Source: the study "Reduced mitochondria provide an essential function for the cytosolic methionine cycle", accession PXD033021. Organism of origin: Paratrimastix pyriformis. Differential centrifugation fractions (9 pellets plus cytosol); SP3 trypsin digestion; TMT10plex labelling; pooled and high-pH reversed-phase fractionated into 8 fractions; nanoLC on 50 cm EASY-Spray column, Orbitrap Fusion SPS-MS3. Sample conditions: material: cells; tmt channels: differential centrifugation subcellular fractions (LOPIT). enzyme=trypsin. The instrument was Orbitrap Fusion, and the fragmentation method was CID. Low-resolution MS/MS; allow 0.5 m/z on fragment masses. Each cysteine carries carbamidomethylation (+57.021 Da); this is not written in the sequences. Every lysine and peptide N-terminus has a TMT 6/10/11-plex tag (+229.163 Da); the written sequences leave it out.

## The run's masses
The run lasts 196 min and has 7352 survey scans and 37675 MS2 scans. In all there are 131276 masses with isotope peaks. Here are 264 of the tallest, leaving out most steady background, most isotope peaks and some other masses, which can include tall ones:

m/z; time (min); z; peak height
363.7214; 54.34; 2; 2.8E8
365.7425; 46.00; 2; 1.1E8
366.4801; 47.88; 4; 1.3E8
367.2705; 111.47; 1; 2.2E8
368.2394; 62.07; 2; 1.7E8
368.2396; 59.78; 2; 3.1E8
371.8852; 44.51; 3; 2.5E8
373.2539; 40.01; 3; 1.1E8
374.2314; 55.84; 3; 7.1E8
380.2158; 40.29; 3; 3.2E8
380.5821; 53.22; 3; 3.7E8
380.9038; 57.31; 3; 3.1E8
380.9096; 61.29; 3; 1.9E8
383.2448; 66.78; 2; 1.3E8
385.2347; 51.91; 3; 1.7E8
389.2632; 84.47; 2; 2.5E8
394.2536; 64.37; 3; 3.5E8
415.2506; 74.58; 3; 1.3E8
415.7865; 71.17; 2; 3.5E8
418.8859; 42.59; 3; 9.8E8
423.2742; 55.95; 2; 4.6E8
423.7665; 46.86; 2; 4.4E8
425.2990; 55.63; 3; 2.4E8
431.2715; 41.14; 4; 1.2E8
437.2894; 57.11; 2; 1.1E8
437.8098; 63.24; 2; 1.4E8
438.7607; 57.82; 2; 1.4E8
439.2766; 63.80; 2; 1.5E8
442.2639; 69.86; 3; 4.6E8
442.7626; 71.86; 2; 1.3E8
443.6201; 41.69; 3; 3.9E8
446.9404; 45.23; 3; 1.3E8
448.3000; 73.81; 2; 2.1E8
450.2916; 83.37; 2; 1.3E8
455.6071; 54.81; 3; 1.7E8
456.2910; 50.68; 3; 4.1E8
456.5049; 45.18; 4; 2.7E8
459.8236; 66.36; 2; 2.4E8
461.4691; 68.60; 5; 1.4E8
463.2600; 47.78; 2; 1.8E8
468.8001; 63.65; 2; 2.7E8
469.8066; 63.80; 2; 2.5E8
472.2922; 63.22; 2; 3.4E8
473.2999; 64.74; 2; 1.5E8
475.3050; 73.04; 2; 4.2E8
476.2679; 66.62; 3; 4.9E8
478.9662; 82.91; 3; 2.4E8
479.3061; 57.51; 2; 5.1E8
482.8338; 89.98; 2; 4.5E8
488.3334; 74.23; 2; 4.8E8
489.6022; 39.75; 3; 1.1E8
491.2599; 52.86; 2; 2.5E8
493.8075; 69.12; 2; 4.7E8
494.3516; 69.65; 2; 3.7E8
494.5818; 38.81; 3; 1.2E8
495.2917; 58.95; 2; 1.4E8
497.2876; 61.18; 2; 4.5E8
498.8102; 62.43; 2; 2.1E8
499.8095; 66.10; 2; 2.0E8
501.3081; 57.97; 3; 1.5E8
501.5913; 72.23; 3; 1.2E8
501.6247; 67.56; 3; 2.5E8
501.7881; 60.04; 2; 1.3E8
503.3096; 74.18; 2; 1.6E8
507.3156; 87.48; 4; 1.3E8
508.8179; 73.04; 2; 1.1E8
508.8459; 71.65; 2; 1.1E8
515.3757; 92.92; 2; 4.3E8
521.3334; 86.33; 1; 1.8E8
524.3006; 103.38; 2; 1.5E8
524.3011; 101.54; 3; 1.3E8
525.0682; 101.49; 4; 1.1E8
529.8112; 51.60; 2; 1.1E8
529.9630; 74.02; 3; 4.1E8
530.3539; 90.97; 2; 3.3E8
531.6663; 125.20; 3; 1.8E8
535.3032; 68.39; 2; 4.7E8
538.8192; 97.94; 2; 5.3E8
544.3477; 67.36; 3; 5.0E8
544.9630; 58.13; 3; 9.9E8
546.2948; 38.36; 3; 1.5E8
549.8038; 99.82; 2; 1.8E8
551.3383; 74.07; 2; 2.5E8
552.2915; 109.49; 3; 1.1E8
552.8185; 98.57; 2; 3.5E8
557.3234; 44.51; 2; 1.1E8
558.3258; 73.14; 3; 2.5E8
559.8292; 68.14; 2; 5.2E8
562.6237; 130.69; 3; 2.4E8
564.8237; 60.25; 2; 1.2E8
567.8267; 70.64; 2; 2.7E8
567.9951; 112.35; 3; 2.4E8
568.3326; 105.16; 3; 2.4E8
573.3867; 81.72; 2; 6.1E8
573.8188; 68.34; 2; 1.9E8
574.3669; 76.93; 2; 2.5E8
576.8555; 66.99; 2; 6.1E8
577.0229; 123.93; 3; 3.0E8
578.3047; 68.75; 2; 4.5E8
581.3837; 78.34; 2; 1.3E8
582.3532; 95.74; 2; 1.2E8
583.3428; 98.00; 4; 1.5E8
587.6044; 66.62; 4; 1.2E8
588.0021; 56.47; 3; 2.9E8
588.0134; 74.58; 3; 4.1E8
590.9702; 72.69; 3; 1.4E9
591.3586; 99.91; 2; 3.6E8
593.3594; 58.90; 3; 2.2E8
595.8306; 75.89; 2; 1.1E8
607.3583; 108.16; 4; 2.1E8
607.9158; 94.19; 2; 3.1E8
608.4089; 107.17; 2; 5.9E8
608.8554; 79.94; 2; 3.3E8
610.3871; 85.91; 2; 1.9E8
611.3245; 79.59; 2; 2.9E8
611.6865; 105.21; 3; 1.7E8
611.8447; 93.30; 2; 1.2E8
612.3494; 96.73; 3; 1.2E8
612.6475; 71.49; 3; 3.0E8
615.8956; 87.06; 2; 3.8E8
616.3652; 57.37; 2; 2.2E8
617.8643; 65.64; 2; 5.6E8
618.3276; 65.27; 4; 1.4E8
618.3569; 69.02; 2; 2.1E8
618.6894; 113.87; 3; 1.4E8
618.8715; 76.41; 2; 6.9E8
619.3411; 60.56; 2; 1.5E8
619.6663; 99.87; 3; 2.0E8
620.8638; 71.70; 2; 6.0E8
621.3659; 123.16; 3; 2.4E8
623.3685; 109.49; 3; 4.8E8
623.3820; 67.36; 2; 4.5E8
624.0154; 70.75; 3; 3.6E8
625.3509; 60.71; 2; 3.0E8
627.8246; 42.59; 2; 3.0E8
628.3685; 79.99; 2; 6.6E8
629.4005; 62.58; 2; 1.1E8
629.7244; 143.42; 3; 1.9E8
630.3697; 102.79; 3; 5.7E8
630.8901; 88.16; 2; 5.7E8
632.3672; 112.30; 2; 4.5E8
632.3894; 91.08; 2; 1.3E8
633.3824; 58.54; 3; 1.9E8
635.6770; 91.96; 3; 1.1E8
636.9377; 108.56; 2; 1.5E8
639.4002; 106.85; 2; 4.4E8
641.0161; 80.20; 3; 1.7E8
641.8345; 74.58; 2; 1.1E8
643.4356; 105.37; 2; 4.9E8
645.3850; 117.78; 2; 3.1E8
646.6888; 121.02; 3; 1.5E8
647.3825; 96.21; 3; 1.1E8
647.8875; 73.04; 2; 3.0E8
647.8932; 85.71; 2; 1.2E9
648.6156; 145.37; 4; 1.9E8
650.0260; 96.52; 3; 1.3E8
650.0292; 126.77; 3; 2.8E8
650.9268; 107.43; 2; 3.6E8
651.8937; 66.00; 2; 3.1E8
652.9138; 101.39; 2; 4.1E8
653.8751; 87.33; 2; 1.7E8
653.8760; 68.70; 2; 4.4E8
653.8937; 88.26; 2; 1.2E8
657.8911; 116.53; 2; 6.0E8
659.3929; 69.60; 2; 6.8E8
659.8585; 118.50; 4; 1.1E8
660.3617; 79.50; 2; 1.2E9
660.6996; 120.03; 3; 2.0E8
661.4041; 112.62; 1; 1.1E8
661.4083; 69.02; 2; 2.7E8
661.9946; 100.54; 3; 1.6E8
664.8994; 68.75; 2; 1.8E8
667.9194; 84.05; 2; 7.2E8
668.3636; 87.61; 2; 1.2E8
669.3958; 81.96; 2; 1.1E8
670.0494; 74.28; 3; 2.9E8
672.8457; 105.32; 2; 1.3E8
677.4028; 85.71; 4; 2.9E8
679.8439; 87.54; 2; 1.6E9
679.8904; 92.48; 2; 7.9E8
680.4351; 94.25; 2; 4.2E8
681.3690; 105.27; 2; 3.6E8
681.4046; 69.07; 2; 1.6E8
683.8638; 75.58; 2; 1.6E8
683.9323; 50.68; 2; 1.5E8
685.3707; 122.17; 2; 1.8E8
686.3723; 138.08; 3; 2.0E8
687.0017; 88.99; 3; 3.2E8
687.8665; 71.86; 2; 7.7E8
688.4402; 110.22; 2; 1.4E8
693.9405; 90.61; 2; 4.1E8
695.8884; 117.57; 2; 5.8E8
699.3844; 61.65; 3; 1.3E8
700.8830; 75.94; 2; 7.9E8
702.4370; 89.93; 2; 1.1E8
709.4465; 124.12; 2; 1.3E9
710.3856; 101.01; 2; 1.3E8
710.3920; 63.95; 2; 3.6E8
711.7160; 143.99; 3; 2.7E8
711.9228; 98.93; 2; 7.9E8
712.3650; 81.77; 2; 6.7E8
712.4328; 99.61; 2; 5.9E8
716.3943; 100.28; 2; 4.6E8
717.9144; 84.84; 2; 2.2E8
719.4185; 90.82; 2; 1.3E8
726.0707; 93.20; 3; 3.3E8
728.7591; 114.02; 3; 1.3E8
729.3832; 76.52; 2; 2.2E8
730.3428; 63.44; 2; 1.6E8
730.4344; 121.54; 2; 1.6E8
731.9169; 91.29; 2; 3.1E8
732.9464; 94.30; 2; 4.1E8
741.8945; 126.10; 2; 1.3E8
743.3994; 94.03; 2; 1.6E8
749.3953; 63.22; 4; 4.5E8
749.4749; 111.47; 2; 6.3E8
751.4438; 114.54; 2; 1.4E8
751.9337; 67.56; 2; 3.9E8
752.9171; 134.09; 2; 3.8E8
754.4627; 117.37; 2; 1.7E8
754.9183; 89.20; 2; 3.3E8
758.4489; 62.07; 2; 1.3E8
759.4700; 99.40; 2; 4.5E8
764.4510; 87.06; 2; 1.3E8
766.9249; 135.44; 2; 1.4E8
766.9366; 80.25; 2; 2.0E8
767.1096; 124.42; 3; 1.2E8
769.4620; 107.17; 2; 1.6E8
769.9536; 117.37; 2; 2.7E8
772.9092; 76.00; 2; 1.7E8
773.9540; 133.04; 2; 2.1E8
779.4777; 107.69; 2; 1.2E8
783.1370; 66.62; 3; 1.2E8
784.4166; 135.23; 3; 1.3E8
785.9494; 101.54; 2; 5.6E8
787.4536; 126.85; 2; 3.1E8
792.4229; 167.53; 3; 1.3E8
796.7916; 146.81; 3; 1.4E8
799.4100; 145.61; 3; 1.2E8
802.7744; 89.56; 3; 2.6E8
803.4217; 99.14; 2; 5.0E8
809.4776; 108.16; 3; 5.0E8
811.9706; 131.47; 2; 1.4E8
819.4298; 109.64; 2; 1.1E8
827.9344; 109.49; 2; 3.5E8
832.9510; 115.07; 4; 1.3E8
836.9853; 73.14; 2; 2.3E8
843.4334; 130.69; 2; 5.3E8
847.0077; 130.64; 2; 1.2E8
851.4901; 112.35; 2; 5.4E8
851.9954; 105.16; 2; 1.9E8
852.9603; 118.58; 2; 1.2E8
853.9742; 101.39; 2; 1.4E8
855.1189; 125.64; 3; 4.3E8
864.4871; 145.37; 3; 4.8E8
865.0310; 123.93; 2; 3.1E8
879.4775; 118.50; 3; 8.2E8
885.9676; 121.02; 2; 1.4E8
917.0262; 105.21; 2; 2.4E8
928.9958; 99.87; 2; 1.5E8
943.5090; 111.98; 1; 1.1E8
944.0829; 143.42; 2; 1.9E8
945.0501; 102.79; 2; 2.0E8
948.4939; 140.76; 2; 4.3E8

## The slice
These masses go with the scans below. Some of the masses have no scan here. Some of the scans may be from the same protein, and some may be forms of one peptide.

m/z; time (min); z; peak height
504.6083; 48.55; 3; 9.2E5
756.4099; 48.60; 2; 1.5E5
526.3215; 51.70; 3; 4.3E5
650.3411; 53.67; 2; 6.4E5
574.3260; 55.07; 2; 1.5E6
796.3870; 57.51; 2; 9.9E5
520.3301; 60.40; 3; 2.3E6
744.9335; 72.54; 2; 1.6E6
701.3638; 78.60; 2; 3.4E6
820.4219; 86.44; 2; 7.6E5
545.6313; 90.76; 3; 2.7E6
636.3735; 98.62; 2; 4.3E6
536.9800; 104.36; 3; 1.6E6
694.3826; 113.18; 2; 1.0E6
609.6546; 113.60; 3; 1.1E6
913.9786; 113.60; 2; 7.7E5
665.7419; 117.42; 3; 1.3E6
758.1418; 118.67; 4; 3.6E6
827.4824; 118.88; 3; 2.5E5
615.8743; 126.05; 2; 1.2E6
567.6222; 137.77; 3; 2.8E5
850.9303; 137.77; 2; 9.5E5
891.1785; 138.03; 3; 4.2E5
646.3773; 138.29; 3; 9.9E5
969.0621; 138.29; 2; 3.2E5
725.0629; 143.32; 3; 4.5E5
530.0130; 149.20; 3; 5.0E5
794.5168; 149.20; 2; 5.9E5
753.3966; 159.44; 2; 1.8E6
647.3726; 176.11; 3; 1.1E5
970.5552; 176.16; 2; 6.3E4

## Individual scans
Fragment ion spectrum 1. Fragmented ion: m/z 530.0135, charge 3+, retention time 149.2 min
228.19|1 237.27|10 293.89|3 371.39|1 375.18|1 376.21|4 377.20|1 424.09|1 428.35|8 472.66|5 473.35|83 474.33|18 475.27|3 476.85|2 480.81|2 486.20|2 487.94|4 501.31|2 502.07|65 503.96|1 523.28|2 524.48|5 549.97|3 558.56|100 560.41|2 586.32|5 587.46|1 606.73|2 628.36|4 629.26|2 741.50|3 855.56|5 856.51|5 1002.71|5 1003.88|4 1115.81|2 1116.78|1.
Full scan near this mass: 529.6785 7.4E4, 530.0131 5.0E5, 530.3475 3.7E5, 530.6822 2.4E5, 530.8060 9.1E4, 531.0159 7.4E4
Hits:
#1 TALLLNFLPK: 99%
Source protein: Uncharacterized protein (PAPYR_8634, A0ABQ8UA62)
What each peak is: 376.21 -> y1, 473.35 -> y2, 237.27 -> y2++, 586.32 -> y3, 293.89 -> y3++, 628.36 -> b4, 741.50 -> b5, 855.56 -> b6, 428.35 -> b6++, 1002.71 -> b7, 502.07 -> b7++, 1115.81 -> b8, 558.56 -> b8++, 377.20 -> y1 iso1, 474.33 -> y2 iso1, 587.46 -> y3 iso1, 629.26 -> b4 iso1, 1003.88 -> b7 iso1, 1116.78 -> b8 iso1

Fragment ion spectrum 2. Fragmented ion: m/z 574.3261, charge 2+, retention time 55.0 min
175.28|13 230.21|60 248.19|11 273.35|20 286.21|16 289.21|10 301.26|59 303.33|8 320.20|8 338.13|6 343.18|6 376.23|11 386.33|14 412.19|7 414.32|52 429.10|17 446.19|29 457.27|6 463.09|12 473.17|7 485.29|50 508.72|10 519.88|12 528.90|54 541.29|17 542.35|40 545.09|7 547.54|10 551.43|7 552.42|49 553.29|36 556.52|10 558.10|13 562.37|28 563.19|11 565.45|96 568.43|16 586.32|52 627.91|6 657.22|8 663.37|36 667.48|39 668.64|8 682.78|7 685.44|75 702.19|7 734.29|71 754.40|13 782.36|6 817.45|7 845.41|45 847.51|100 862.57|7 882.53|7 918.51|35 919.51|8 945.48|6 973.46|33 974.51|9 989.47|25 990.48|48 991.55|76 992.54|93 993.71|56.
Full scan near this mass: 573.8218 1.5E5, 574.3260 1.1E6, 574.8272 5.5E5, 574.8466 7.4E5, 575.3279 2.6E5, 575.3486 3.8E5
Hits:
#1 ALATVCQR: 99%
Source protein: Uncharacterized protein (PAPYR_8634, A0ABQ8UA62)
What each peak is: 175.28 -> y1, 303.33 -> y2, 463.09 -> y3, 562.37 -> y4, 663.37 -> y5, 734.29 -> y6, 847.51 -> y7, 301.26 -> b1, 414.32 -> b2, 485.29 -> b3, 586.32 -> b4, 685.44 -> b5, 845.41 -> b6, 973.46 -> b7, 286.21 -> y2-NH3, 446.19 -> y3-NH3, 568.43 -> b4-H2O, 273.35 -> a1, 386.33 -> a2, 457.27 -> a3, 817.45 -> a6, 945.48 -> a7, 565.45 -> p-H2O++, 563.19 -> y4 iso1, 974.51 -> b7 iso1

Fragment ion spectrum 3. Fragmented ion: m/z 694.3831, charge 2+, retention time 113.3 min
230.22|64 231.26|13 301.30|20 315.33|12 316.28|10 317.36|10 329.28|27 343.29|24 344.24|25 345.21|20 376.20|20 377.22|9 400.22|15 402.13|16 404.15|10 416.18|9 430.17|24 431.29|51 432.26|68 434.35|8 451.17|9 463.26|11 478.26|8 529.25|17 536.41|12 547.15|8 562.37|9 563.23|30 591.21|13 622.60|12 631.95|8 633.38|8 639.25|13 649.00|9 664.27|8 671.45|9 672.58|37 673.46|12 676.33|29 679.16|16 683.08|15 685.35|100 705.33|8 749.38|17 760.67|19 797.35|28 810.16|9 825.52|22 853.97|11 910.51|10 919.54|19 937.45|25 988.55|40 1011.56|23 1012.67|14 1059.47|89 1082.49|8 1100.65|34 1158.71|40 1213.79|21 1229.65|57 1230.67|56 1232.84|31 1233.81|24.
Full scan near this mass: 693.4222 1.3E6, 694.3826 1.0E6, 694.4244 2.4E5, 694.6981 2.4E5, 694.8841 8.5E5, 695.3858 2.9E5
Hits:
#1 VAYWSTYLR: 99%
Source protein: CATSPERD/E C-terminal domain-containing protein (PAPYR_2962, A0ABQ8UTP0)
What each peak is: 451.17 -> y3, 639.25 -> y5, 825.52 -> y6, 988.55 -> y7, 1059.47 -> y8, 329.28 -> b1, 400.22 -> b2, 563.23 -> b3, 749.38 -> b4, 937.45 -> b6, 1100.65 -> b7, 1213.79 -> b8, 434.35 -> y3-NH3, 919.54 -> b6-H2O, 1082.49 -> b7-H2O, 301.30 -> a1, 685.35 -> p-H2O++

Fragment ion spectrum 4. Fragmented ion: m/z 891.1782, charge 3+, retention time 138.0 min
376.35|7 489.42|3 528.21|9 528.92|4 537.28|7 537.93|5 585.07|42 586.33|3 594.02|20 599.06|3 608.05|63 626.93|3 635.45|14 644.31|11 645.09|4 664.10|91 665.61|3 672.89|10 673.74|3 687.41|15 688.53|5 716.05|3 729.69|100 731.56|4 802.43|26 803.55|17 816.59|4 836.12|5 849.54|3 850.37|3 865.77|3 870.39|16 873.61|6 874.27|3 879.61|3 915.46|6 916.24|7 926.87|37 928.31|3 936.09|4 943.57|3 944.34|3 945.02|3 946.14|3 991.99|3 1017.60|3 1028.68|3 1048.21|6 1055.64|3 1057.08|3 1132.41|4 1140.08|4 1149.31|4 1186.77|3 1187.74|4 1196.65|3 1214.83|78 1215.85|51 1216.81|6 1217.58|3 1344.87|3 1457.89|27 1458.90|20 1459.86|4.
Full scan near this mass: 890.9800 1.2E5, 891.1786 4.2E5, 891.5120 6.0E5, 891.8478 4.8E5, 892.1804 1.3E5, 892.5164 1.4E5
Hits:
#1 GVTVAEADTITGIPTTIDPTIK: 99%
Source protein: Phospholipase D (PAPYR_7269, A0ABQ8UET4)
What each peak is: 376.35 -> y1, 489.42 -> y2, 687.41 -> y4, 802.43 -> y5, 915.46 -> y6, 1214.83 -> y9, 608.05 -> y9++, 943.57 -> y16++, 586.33 -> b4, 1186.77 -> b10, 594.02 -> b10++, 644.31 -> b11++, 1344.87 -> b12, 672.89 -> b12++, 1457.89 -> b13, 729.69 -> b13++, 1196.65 -> y9-H2O, 1055.64 -> b9-H2O, 635.45 -> b11-H2O++, 664.10 -> b12-H2O++, 926.87 -> b17-H2O++, 870.39 -> b16-H2O++ or b16-NH3++, 688.53 -> y4 iso1, 803.55 -> y5 iso1, 1215.85 -> y9 iso1, 1458.90 -> b13 iso1

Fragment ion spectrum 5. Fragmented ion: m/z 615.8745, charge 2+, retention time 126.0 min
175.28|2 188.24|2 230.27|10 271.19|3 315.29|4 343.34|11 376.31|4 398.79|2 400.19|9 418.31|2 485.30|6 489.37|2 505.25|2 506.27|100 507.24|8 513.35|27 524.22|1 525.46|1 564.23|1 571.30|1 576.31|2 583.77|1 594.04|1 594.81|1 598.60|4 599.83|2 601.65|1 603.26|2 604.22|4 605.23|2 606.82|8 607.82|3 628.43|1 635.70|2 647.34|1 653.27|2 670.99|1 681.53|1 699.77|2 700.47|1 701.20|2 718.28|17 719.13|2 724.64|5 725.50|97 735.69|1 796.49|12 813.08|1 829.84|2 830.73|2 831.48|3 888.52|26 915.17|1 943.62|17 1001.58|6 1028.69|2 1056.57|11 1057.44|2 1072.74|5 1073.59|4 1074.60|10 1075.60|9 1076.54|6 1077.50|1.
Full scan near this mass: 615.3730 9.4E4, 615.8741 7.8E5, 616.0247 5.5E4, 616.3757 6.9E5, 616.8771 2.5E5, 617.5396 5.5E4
Hits:
#1 LGLPDAFLR: 99%
Source protein: Uncharacterized protein (PAPYR_8634, A0ABQ8UA62)
What each peak is: 506.27 -> y4, 718.28 -> y6, 831.48 -> y7, 888.52 -> y8, 343.34 -> b1, 400.19 -> b2, 513.35 -> b3, 725.50 -> b5, 796.49 -> b6, 943.62 -> b7, 1056.57 -> b8, 271.19 -> y2-NH3, 489.37 -> y4-NH3, 603.26 -> y5-H2O, 604.22 -> y5-NH3, 315.29 -> a1, 485.30 -> a3, 606.82 -> p-H2O++, 507.24 -> y4 iso1, 605.23 -> y5-NH3 iso1, 719.13 -> y6 iso1, 1057.44 -> b8 iso1

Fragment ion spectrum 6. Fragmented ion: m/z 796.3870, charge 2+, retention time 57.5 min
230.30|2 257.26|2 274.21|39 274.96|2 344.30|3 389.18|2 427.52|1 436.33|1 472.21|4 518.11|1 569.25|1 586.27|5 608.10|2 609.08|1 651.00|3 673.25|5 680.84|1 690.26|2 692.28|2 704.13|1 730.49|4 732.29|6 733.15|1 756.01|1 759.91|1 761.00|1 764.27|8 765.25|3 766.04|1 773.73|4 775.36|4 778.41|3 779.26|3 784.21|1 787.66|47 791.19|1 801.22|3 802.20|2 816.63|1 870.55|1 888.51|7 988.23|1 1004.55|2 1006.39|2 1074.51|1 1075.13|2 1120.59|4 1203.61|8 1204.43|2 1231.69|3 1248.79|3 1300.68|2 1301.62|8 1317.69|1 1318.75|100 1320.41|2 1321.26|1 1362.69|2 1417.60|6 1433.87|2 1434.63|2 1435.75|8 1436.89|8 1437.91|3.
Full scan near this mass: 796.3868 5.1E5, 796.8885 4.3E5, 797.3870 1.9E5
Hits:
#1 NQNSQSWEDVR: 99%
Source protein: Uncharacterized protein (PAPYR_8634, A0ABQ8UA62)
What each peak is: 274.21 -> y2, 389.18 -> y3, 1006.39 -> y8, 1120.59 -> y9, 344.30 -> b1, 472.21 -> b2, 586.27 -> b3, 673.25 -> b4, 888.51 -> b6, 1203.61 -> b8, 1318.75 -> b9, 1417.60 -> b10, 257.26 -> y2-NH3, 1231.69 -> y10-NH3, 1301.62 -> b9-NH3, 787.66 -> p-H2O++, 1204.43 -> b8 iso1

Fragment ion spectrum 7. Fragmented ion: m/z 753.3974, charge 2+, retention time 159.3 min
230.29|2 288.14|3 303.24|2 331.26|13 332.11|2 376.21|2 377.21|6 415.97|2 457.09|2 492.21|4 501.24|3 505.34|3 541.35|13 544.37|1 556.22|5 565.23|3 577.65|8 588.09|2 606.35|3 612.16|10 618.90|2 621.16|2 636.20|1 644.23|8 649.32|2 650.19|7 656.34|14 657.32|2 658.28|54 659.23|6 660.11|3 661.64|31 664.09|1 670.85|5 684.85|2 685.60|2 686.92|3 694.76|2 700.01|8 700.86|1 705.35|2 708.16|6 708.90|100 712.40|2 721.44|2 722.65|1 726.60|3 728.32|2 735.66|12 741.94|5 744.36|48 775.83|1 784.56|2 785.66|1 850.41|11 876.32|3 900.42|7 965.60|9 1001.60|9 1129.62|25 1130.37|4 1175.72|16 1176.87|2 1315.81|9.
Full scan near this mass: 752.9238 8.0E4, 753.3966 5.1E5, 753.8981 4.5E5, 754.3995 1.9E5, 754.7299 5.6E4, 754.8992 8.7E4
Hits:
#1 TPLDPFTQWTA: 99%
Source protein: Down syndrome critical region protein 3 (DSCR3) (PAPYR_66, A0ABQ8UVG4)
What each peak is: 377.21 -> y3, 505.34 -> y4, 606.35 -> y5, 850.41 -> y7, 965.60 -> y8, 1175.72 -> y10, 331.26 -> b1, 541.35 -> b3, 656.34 -> b4, 900.42 -> b6, 1001.60 -> b7, 1129.62 -> b8, 1315.81 -> b9, 303.24 -> a1, 744.36 -> p-H2O++, 657.32 -> b4 iso1, 1176.87 -> y10 iso1

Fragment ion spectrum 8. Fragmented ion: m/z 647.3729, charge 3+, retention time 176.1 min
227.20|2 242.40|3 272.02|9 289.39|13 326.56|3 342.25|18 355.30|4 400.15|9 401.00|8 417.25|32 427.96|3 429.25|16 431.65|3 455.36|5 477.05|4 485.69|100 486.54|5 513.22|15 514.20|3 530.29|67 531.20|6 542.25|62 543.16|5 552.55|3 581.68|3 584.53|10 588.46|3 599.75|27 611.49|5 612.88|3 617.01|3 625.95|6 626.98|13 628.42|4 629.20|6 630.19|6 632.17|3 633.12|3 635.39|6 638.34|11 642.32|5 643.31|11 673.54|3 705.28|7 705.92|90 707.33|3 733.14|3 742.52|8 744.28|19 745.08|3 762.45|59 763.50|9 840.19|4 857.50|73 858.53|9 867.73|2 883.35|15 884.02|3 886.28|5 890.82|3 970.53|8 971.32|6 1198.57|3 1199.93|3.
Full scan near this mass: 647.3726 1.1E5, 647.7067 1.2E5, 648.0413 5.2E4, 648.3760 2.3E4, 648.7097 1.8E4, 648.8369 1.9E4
Hits:
#1 DNDVAILLDVLIQNR: 99%
Source protein: Uncharacterized protein (PAPYR_8634, A0ABQ8UA62)
What each peak is: 417.25 -> y3, 530.29 -> y4, 643.31 -> y5, 742.52 -> y6, 429.25 -> y7++, 744.28 -> b5, 1198.57 -> b9, 599.75 -> b9++, 705.92 -> b11++, 762.45 -> b12++, 883.35 -> b14++, 400.15 -> y3-NH3, 513.22 -> y4-NH3, 485.69 -> y8++ or b7++, 542.25 -> y9++ or b8++, 857.50 -> y7 or b6, 970.53 -> y8 or b7, 514.20 -> y4-NH3 iso1, 531.20 -> y4 iso1

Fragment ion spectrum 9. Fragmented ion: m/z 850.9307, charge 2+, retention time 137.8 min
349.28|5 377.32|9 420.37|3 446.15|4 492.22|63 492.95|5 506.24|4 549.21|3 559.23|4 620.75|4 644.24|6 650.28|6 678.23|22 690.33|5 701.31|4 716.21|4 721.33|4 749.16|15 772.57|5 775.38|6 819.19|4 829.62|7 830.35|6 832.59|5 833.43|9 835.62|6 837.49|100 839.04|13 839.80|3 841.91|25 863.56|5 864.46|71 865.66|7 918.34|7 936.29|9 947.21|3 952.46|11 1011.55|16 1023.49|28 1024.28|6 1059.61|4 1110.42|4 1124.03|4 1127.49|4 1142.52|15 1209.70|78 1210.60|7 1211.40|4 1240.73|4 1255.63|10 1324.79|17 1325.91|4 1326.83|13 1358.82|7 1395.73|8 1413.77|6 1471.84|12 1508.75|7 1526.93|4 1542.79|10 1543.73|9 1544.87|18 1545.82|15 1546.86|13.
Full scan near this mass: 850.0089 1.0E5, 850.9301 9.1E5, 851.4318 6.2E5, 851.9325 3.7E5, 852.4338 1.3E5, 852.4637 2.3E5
Hits:
#1 FDGEADFMLASIR: 99%
Source protein: Uncharacterized protein (PAPYR_8634, A0ABQ8UA62)
What each peak is: 446.15 -> y4, 559.23 -> y5, 690.33 -> y6, 837.49 -> y7, 952.46 -> y8, 1023.49 -> y9, 1209.70 -> y11, 1324.79 -> y12, 377.32 -> b1, 492.22 -> b2, 549.21 -> b3, 678.23 -> b4, 749.16 -> b5, 864.46 -> b6, 1011.55 -> b7, 1142.52 -> b8, 1255.63 -> b9, 1326.83 -> b10, 1413.77 -> b11, 1526.93 -> b12, 1395.73 -> b11-H2O, 1508.75 -> b12-H2O, 349.28 -> a1, 650.28 -> a4, 721.33 -> a5, 841.91 -> p-H2O++, 1210.60 -> y11 iso1, 1325.91 -> y12 iso1

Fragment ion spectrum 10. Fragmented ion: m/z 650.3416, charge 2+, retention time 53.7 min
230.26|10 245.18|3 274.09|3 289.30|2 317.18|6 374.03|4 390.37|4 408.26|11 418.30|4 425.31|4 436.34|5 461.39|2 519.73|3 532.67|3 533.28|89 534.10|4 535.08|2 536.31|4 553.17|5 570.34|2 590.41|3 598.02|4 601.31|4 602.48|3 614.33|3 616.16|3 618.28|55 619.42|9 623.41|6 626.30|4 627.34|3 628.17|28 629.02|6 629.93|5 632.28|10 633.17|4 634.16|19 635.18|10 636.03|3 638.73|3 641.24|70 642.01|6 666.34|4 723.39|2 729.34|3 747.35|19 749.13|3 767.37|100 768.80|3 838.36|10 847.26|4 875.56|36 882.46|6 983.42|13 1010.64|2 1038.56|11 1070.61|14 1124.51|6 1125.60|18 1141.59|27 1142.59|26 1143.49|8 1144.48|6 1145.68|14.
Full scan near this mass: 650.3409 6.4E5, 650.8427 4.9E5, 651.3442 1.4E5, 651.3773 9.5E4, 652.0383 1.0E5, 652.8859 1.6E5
Hits:
#1 STDTLQYSR: 99%
Source protein: Uncharacterized protein (PAPYR_8306, A0ABQ8UAZ4)
What each peak is: 425.31 -> y3, 666.34 -> y5, 767.37 -> y6, 882.46 -> y7, 983.42 -> y8, 317.18 -> b1, 418.30 -> b2, 533.28 -> b3, 747.35 -> b5, 875.56 -> b6, 1038.56 -> b7, 1125.60 -> b8, 245.18 -> y2-NH3, 408.26 -> y3-NH3, 536.31 -> y4-NH3, 729.34 -> b5-H2O, 289.30 -> a1, 390.37 -> a2, 641.24 -> p-H2O++, 534.10 -> b3 iso1

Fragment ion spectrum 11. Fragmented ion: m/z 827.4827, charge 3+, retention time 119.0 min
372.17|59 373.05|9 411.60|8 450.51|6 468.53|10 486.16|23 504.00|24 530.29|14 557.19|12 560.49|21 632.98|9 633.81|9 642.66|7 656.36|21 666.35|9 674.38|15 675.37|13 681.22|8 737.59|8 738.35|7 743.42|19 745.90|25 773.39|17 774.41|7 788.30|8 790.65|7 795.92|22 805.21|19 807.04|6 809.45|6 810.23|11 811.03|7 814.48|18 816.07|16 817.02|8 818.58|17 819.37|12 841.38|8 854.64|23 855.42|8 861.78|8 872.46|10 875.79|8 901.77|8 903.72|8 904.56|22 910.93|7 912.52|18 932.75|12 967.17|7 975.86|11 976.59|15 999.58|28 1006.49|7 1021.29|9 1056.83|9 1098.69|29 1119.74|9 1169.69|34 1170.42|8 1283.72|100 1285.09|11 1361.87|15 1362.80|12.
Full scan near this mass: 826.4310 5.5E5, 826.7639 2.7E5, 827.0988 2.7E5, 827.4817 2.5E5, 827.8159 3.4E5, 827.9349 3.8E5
Hits:
#1 VSHLGVLALPDGGYVVGSPGK: 99%
Source protein: Phospholipase D (PAPYR_7269, A0ABQ8UET4)
What each peak is: 530.29 -> y3, 674.38 -> y5, 872.46 -> y7, 632.98 -> y11++, 1361.87 -> y12, 681.22 -> y12++, 468.53 -> b7++, 1006.49 -> b8, 504.00 -> b8++, 1119.74 -> b9, 560.49 -> b9++, 805.21 -> b14++, 854.64 -> b15++, 932.75 -> b17++, 656.36 -> y5-H2O, 795.92 -> b14-H2O++, 967.17 -> b18-H2O++, 666.35 -> b4 or b11++, 773.39 -> y6 or y14++, 1362.80 -> y12 iso1

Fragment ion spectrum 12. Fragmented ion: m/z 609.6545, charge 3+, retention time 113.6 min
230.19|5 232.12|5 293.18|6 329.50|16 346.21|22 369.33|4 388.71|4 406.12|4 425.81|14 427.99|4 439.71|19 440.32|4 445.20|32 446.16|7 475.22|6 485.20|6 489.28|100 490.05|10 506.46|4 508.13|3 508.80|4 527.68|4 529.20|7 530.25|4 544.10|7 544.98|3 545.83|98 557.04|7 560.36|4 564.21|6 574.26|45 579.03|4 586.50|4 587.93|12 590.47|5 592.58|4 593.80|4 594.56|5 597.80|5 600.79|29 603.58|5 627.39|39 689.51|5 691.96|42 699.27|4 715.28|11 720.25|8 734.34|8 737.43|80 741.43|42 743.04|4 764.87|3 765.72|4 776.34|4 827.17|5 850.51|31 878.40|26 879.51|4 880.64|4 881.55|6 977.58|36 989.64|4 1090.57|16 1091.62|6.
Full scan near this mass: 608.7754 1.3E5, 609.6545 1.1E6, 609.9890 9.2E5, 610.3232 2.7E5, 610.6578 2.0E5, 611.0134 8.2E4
Hits:
#1 EVAADYVLYEVNGR: 99%
Source protein: CATSPERD/E C-terminal domain-containing protein (PAPYR_2962, A0ABQ8UTP0)
What each peak is: 232.12 -> y2, 346.21 -> y3, 445.20 -> y4, 574.26 -> y5, 737.43 -> y6, 850.51 -> y7, 425.81 -> y7++, 475.22 -> y8++, 529.20 -> b3, 715.28 -> b5, 878.40 -> b6, 439.71 -> b6++, 977.58 -> b7, 489.28 -> b7++, 1090.57 -> b8, 545.83 -> b8++, 627.39 -> b9++, 691.96 -> b10++, 741.43 -> b11++, 446.16 -> y4 iso1, 879.51 -> b6 iso1, 1091.62 -> b8 iso1

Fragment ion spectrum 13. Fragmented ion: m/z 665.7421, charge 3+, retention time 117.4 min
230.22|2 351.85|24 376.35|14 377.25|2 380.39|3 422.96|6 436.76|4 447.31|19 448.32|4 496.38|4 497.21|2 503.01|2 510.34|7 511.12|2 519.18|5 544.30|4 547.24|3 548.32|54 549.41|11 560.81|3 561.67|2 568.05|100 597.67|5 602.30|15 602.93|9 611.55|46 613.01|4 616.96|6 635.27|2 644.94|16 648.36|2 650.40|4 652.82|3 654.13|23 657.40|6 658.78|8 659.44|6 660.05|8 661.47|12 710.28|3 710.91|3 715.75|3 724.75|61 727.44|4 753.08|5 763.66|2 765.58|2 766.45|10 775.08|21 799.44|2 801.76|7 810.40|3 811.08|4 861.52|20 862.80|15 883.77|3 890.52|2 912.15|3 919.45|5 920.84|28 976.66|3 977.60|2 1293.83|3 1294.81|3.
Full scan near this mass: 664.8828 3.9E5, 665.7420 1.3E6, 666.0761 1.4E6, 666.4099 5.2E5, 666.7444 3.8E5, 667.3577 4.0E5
Hits:
#1 KDGLFDSLITAK: 99%
Source protein: Down syndrome critical region protein 3 (DSCR3) (PAPYR_66, A0ABQ8UVG4)
What each peak is: 376.35 -> y1, 447.31 -> y2, 548.32 -> y3, 661.47 -> y4, 861.52 -> y6, 976.66 -> y7, 1293.83 -> y10, 351.85 -> b2++, 380.39 -> b3++, 436.76 -> b4++, 510.34 -> b5++, 568.05 -> b6++, 611.55 -> b7++, 724.75 -> b9++, 775.08 -> b10++, 810.40 -> b11++, 602.30 -> b7-H2O++, 377.25 -> y1 iso1, 448.32 -> y2 iso1, 549.41 -> y3 iso1, 977.60 -> y7 iso1, 1294.81 -> y10 iso1

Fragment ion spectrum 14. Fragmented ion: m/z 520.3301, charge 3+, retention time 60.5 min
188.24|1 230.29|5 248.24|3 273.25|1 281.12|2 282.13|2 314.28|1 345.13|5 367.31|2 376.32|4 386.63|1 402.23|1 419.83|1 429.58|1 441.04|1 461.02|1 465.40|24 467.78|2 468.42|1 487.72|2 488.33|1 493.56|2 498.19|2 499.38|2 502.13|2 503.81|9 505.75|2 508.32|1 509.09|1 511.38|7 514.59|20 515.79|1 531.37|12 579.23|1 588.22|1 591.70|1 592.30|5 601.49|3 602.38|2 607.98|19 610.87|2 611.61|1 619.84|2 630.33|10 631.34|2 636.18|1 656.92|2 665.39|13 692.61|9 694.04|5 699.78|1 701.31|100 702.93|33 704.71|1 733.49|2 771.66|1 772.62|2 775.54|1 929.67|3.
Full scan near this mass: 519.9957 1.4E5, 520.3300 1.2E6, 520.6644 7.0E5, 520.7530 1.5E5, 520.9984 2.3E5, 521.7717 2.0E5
Hits:
#1 DGEVPVKK: 99%
Source protein: Uncharacterized protein (PAPYR_8306, A0ABQ8UAZ4)
What each peak is: 376.32 -> y1, 367.31 -> y2++, 929.67 -> y4, 465.40 -> y4++, 607.98 -> y7++, 345.13 -> b1, 531.37 -> b3, 630.33 -> b4, 592.30 -> b7++, 514.59 -> p-H2O+++, 631.34 -> b4 iso1

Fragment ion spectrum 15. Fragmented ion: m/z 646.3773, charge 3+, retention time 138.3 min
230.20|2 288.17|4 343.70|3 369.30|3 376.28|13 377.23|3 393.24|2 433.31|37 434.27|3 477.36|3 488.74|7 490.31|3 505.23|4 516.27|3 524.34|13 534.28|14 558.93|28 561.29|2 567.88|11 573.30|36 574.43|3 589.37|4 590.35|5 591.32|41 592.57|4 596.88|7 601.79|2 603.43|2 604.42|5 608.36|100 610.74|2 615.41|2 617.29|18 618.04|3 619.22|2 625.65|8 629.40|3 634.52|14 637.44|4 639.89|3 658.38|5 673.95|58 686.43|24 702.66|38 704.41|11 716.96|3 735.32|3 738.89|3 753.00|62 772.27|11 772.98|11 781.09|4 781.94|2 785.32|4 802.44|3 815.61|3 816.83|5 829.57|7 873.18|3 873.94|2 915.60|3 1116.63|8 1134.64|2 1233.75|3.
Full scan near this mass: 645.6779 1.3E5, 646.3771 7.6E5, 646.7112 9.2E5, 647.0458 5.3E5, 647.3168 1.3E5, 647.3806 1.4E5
Hits:
#1 YPEPIFASVLGTGK: 99%
Source protein: RBR-type E3 ubiquitin transferase (PAPYR_10359, A0ABQ8UBV6)
What each peak is: 376.28 -> y1, 433.31 -> y2, 534.28 -> y3, 591.32 -> y4, 704.41 -> y5, 772.98 -> y13++, 393.24 -> b1, 490.31 -> b2, 829.57 -> b5, 524.34 -> b7++, 1134.64 -> b8, 567.88 -> b8++, 1233.75 -> b9, 617.29 -> b9++, 673.95 -> b10++, 702.66 -> b11++, 753.00 -> b12++, 516.27 -> y3-H2O, 573.30 -> y4-H2O, 686.43 -> y5-H2O, 558.93 -> b8-H2O++, 608.36 -> b9-H2O++, 377.23 -> y1 iso1, 434.27 -> y2 iso1, 574.43 -> y4-H2O iso1

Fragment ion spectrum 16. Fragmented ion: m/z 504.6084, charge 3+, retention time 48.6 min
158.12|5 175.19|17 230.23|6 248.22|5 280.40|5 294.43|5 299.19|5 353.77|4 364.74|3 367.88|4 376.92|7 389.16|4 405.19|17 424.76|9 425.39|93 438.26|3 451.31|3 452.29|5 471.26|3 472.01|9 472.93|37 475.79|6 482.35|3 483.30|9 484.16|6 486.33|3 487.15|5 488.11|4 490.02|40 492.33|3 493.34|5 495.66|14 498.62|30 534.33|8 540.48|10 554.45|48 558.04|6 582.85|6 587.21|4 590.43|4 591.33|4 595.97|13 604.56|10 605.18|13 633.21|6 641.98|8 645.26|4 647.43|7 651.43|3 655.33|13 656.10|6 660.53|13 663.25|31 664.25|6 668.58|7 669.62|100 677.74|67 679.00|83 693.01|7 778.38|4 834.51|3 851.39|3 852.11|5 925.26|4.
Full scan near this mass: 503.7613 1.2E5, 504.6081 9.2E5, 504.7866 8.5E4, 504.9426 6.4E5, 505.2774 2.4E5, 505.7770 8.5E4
Hits:
#1 KFDEETER: 99%
Source protein: WD repeat protein (PAPYR_5491, A0ABQ8UHM2)
What each peak is: 175.19 -> y1, 405.19 -> y3, 534.33 -> y4, 663.25 -> y5, 778.38 -> y6, 425.39 -> b3++, 490.02 -> b4++, 554.45 -> b5++, 605.18 -> b6++, 669.62 -> b7++, 158.12 -> y1-NH3, 595.97 -> b6-H2O++, 660.53 -> b7-H2O++, 498.62 -> p-H2O+++, 664.25 -> y5 iso1

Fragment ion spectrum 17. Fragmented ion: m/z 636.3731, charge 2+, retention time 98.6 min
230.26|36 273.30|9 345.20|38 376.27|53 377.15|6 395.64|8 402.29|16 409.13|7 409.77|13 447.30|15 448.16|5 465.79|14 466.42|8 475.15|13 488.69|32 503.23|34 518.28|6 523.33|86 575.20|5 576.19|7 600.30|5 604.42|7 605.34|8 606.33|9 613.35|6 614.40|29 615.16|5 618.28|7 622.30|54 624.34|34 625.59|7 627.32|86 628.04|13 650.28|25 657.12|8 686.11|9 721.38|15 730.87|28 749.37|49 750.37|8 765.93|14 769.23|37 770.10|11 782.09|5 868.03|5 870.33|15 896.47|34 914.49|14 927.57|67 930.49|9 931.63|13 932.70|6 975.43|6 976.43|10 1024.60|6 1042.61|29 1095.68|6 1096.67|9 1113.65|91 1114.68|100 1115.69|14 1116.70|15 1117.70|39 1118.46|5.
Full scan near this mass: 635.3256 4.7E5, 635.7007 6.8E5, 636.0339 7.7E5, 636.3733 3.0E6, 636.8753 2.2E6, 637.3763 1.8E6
Hits:
#1 DGTFVFK: 99%
Source protein: CATSPERD/E C-terminal domain-containing protein (PAPYR_2962, A0ABQ8UTP0)
What each peak is: 376.27 -> y1, 523.33 -> y2, 622.30 -> y3, 927.57 -> y6, 345.20 -> b1, 402.29 -> b2, 503.23 -> b3, 650.28 -> b4, 749.37 -> b5, 896.47 -> b6, 604.42 -> y3-H2O, 605.34 -> y3-NH3, 475.15 -> a3, 721.38 -> a5, 627.32 -> p-H2O++, 377.15 -> y1 iso1, 750.37 -> b5 iso1

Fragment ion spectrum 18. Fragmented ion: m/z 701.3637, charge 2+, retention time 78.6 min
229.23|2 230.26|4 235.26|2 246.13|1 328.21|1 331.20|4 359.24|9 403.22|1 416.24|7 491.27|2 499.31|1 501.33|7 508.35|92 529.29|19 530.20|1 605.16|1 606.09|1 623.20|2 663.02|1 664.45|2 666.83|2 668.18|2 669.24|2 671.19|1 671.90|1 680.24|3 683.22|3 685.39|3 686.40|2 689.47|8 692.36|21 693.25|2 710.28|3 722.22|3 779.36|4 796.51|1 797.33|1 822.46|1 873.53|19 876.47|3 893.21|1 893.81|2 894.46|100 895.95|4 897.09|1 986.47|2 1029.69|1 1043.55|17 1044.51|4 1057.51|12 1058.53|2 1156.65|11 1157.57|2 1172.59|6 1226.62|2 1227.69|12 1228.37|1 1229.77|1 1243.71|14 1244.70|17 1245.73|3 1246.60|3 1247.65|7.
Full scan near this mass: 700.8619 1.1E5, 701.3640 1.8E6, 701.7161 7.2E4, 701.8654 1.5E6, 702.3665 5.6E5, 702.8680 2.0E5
Hits:
#1 EGIYSDYVAR: 99%
Source protein: CATSPERD/E C-terminal domain-containing protein (PAPYR_2962, A0ABQ8UTP0)
What each peak is: 246.13 -> y2, 508.35 -> y4, 623.20 -> y5, 710.28 -> y6, 873.53 -> y7, 986.47 -> y8, 1043.55 -> y9, 359.24 -> b1, 416.24 -> b2, 529.29 -> b3, 779.36 -> b5, 894.46 -> b6, 1057.51 -> b7, 1156.65 -> b8, 1227.69 -> b9, 229.23 -> y2-NH3, 876.47 -> b6-H2O, 331.20 -> a1, 501.33 -> a3, 530.20 -> b3 iso1, 1044.51 -> y9 iso1, 1058.53 -> b7 iso1, 1157.57 -> b8 iso1

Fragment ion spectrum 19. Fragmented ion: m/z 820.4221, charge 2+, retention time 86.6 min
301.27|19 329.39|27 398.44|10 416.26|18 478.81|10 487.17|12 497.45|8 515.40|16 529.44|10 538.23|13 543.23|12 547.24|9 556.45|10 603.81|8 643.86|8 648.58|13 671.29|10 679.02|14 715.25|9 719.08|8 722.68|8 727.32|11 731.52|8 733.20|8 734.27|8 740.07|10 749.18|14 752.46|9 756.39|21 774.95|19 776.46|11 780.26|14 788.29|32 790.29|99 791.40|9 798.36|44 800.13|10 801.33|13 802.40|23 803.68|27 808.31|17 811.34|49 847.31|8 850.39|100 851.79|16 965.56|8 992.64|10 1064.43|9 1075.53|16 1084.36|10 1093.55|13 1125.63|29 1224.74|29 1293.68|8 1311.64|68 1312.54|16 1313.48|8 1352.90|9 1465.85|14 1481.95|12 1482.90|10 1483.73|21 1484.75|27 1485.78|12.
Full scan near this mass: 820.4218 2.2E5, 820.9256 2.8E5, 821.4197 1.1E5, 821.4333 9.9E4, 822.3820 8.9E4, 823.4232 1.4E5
Hits:
#1 VSVCDTTTMQLR: 99%
Source protein: WD repeat protein (PAPYR_5491, A0ABQ8UHM2)
What each peak is: 547.24 -> y4, 648.58 -> y5, 850.39 -> y7, 965.56 -> y8, 1125.63 -> y9, 1311.64 -> y11, 329.39 -> b1, 515.40 -> b3, 790.29 -> b5, 992.64 -> b7, 1093.55 -> b8, 1465.85 -> b11, 529.44 -> y4-H2O, 731.52 -> y6-H2O, 1293.68 -> y11-H2O, 497.45 -> b3-H2O, 1075.53 -> b8-H2O, 301.27 -> a1, 398.44 -> b2-H2O or y3-H2O, 416.26 -> y3 or b2, 1224.74 -> y10 or b9, 811.34 -> p-H2O++, 791.40 -> b5 iso1, 1312.54 -> y11 iso1

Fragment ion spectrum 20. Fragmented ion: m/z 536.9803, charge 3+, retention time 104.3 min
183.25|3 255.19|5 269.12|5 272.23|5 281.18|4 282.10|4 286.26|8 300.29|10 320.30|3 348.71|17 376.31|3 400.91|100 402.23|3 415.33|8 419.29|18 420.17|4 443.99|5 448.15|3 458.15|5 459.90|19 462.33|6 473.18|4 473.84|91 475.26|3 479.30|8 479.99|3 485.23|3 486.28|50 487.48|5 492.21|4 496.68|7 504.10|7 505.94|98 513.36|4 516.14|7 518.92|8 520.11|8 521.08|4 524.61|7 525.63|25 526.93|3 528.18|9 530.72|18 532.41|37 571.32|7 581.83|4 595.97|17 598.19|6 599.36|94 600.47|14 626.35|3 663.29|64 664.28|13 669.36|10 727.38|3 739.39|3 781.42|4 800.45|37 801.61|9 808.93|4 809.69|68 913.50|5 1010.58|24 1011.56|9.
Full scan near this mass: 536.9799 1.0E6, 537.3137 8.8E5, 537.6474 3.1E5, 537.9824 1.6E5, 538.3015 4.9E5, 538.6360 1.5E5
Hits:
#1 GQAIPIHMIFPR: 99%
Source protein: Down syndrome critical region protein 3 (DSCR3) (PAPYR_66, A0ABQ8UVG4)
What each peak is: 272.23 -> y2, 419.29 -> y3, 532.41 -> y4, 663.29 -> y5, 800.45 -> y6, 400.91 -> y6++, 913.50 -> y7, 1010.58 -> y8, 505.94 -> y8++, 415.33 -> b2, 486.28 -> b3, 599.36 -> b4, 300.29 -> b4++, 348.71 -> b5++, 473.84 -> b7++, 595.97 -> b9++, 669.36 -> b10++, 255.19 -> y2-NH3, 402.23 -> y3-NH3, 420.17 -> y3 iso1, 600.47 -> b4 iso1, 664.28 -> y5 iso1, 801.61 -> y6 iso1, 1011.56 -> y8 iso1

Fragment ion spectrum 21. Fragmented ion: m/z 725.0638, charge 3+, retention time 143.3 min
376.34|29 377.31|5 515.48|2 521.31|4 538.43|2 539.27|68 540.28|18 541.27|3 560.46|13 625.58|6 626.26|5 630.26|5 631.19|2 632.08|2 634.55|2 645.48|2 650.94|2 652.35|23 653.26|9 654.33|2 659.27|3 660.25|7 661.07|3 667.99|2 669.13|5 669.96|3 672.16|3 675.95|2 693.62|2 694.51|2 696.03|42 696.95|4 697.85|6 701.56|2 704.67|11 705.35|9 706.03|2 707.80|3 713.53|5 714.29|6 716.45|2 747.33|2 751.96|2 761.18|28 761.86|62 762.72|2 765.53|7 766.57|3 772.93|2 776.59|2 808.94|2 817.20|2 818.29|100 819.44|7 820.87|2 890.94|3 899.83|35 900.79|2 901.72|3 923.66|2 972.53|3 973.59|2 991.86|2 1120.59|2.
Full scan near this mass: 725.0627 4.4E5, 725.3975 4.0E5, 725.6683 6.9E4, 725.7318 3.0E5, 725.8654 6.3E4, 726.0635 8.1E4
Hits:
#1 GLDGGGSAQFMSALLYK: 99%
Source protein: Phospholipase D (PAPYR_7269, A0ABQ8UET4)
What each peak is: 376.34 -> y1, 539.27 -> y2, 652.35 -> y3, 765.53 -> y4, 515.48 -> b3, 972.53 -> b9, 560.46 -> b10++, 704.67 -> b13++, 761.86 -> b14++, 818.29 -> b15++, 899.83 -> b16++, 521.31 -> y2-H2O, 696.03 -> b13-H2O++, 377.31 -> y1 iso1, 540.28 -> y2 iso1, 653.26 -> y3 iso1, 766.57 -> y4 iso1, 973.59 -> b9 iso1

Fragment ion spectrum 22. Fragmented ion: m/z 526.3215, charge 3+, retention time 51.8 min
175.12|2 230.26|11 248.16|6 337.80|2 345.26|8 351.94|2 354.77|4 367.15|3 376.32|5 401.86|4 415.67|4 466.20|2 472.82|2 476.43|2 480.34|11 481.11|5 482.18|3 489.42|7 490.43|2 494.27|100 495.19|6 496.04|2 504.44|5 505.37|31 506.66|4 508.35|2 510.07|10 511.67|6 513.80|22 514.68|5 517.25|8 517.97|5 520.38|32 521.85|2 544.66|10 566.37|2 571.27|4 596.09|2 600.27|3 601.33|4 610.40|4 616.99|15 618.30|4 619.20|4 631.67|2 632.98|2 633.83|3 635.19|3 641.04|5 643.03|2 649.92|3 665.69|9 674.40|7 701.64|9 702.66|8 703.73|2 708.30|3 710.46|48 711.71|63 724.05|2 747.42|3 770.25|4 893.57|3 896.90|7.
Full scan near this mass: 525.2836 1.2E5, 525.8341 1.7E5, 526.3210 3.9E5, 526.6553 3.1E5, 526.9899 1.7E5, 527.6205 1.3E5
Hits:
#1 DKQEEIK: 99%
Source protein: RBR-type E3 ubiquitin transferase (PAPYR_10359, A0ABQ8UBV6)
What each peak is: 376.32 -> y1, 489.42 -> y2, 618.30 -> y3, 747.42 -> y4, 616.99 -> y6++, 345.26 -> b1, 480.34 -> b4++, 544.66 -> b5++, 520.38 -> p-H2O+++, 490.43 -> y2 iso1

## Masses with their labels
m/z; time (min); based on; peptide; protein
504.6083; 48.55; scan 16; KFDEETER; WD repeat protein (A0ABQ8UHM2)
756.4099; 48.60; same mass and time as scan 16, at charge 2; KFDEETER; WD repeat protein (A0ABQ8UHM2)
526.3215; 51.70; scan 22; DKQEEIK; RBR-type E3 ubiquitin transferase (A0ABQ8UBV6)
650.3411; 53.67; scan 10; STDTLQYSR; Uncharacterized protein (A0ABQ8UAZ4)
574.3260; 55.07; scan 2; ALATVCQR; Uncharacterized protein (A0ABQ8UA62)
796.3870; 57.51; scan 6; NQNSQSWEDVR; Uncharacterized protein (A0ABQ8UA62)
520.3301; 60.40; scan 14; DGEVPVKK; Uncharacterized protein (A0ABQ8UAZ4)
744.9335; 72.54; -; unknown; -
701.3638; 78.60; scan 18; EGIYSDYVAR; CATSPERD/E C-terminal domain-containing protein (A0ABQ8UTP0)
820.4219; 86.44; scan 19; VSVCDTTTMQLR; WD repeat protein (A0ABQ8UHM2)
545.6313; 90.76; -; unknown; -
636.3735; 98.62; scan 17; DGTFVFK; CATSPERD/E C-terminal domain-containing protein (A0ABQ8UTP0)
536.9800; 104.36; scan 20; GQAIPIHMIFPR; Down syndrome critical region protein 3 (DSCR3) (A0ABQ8UVG4)
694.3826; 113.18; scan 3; VAYWSTYLR; CATSPERD/E C-terminal domain-containing protein (A0ABQ8UTP0)
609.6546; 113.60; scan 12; EVAADYVLYEVNGR; CATSPERD/E C-terminal domain-containing protein (A0ABQ8UTP0)
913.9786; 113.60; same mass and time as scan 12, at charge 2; EVAADYVLYEVNGR; CATSPERD/E C-terminal domain-containing protein (A0ABQ8UTP0)
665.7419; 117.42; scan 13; KDGLFDSLITAK; Down syndrome critical region protein 3 (DSCR3) (A0ABQ8UVG4)
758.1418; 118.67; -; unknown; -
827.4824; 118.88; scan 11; VSHLGVLALPDGGYVVGSPGK; Phospholipase D (A0ABQ8UET4)
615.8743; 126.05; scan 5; LGLPDAFLR; Uncharacterized protein (A0ABQ8UA62)
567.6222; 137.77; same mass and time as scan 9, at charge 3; FDGEADFMLASIR; Uncharacterized protein (A0ABQ8UA62)
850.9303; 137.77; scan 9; FDGEADFMLASIR; Uncharacterized protein (A0ABQ8UA62)
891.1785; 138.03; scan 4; GVTVAEADTITGIPTTIDPTIK; Phospholipase D (A0ABQ8UET4)
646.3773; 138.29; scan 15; YPEPIFASVLGTGK; RBR-type E3 ubiquitin transferase (A0ABQ8UBV6)
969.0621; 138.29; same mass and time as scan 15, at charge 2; YPEPIFASVLGTGK; RBR-type E3 ubiquitin transferase (A0ABQ8UBV6)
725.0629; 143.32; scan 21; GLDGGGSAQFMSALLYK; Phospholipase D (A0ABQ8UET4)
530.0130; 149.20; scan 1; TALLLNFLPK; Uncharacterized protein (A0ABQ8UA62)
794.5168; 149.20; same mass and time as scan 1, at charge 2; TALLLNFLPK; Uncharacterized protein (A0ABQ8UA62)
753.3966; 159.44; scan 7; TPLDPFTQWTA; Down syndrome critical region protein 3 (DSCR3) (A0ABQ8UVG4)
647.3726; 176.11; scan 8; DNDVAILLDVLIQNR; Uncharacterized protein (A0ABQ8UA62)
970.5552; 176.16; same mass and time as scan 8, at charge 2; DNDVAILLDVLIQNR; Uncharacterized protein (A0ABQ8UA62)

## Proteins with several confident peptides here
- Scans 1, 2, 5, 6, 8 and 9: 6 peptides of Uncharacterized protein (PAPYR_8634, A0ABQ8UA62). These scans cover residues 12-26, 48-57, 164-171, 504-512 and 638-661 of its 911 residues.
- Scans 3, 12, 17 and 18: 4 peptides of CATSPERD/E C-terminal domain-containing protein (PAPYR_2962, A0ABQ8UTP0). These scans cover residues 137-145, 708-717, 888-901 and 994-1000 of its 1063 residues.
- Scans 4, 11 and 21: 3 peptides of Phospholipase D (PAPYR_7269, A0ABQ8UET4). These scans cover residues 194-210, 654-674 and 941-962 of its 2799 residues.
- Scans 7, 13 and 20: 3 peptides of Down syndrome critical region protein 3 (DSCR3) (PAPYR_66, A0ABQ8UVG4). These scans cover residues 85-96, 275-286 and 327-337 of its 337 residues.
- Scans 10 and 14: 2 peptides of Uncharacterized protein (PAPYR_8306, A0ABQ8UAZ4). These scans cover residues 87-94 and 102-110 of its 642 residues.
- Scans 15 and 22: 2 peptides of RBR-type E3 ubiquitin transferase (PAPYR_10359, A0ABQ8UBV6). These scans cover residues 42-48 and 161-174 of its 465 residues.
- Scans 16 and 19: 2 peptides of WD repeat protein (PAPYR_5491, A0ABQ8UHM2). These scans cover residues 879-886 and 1358-1369 of its 1382 residues.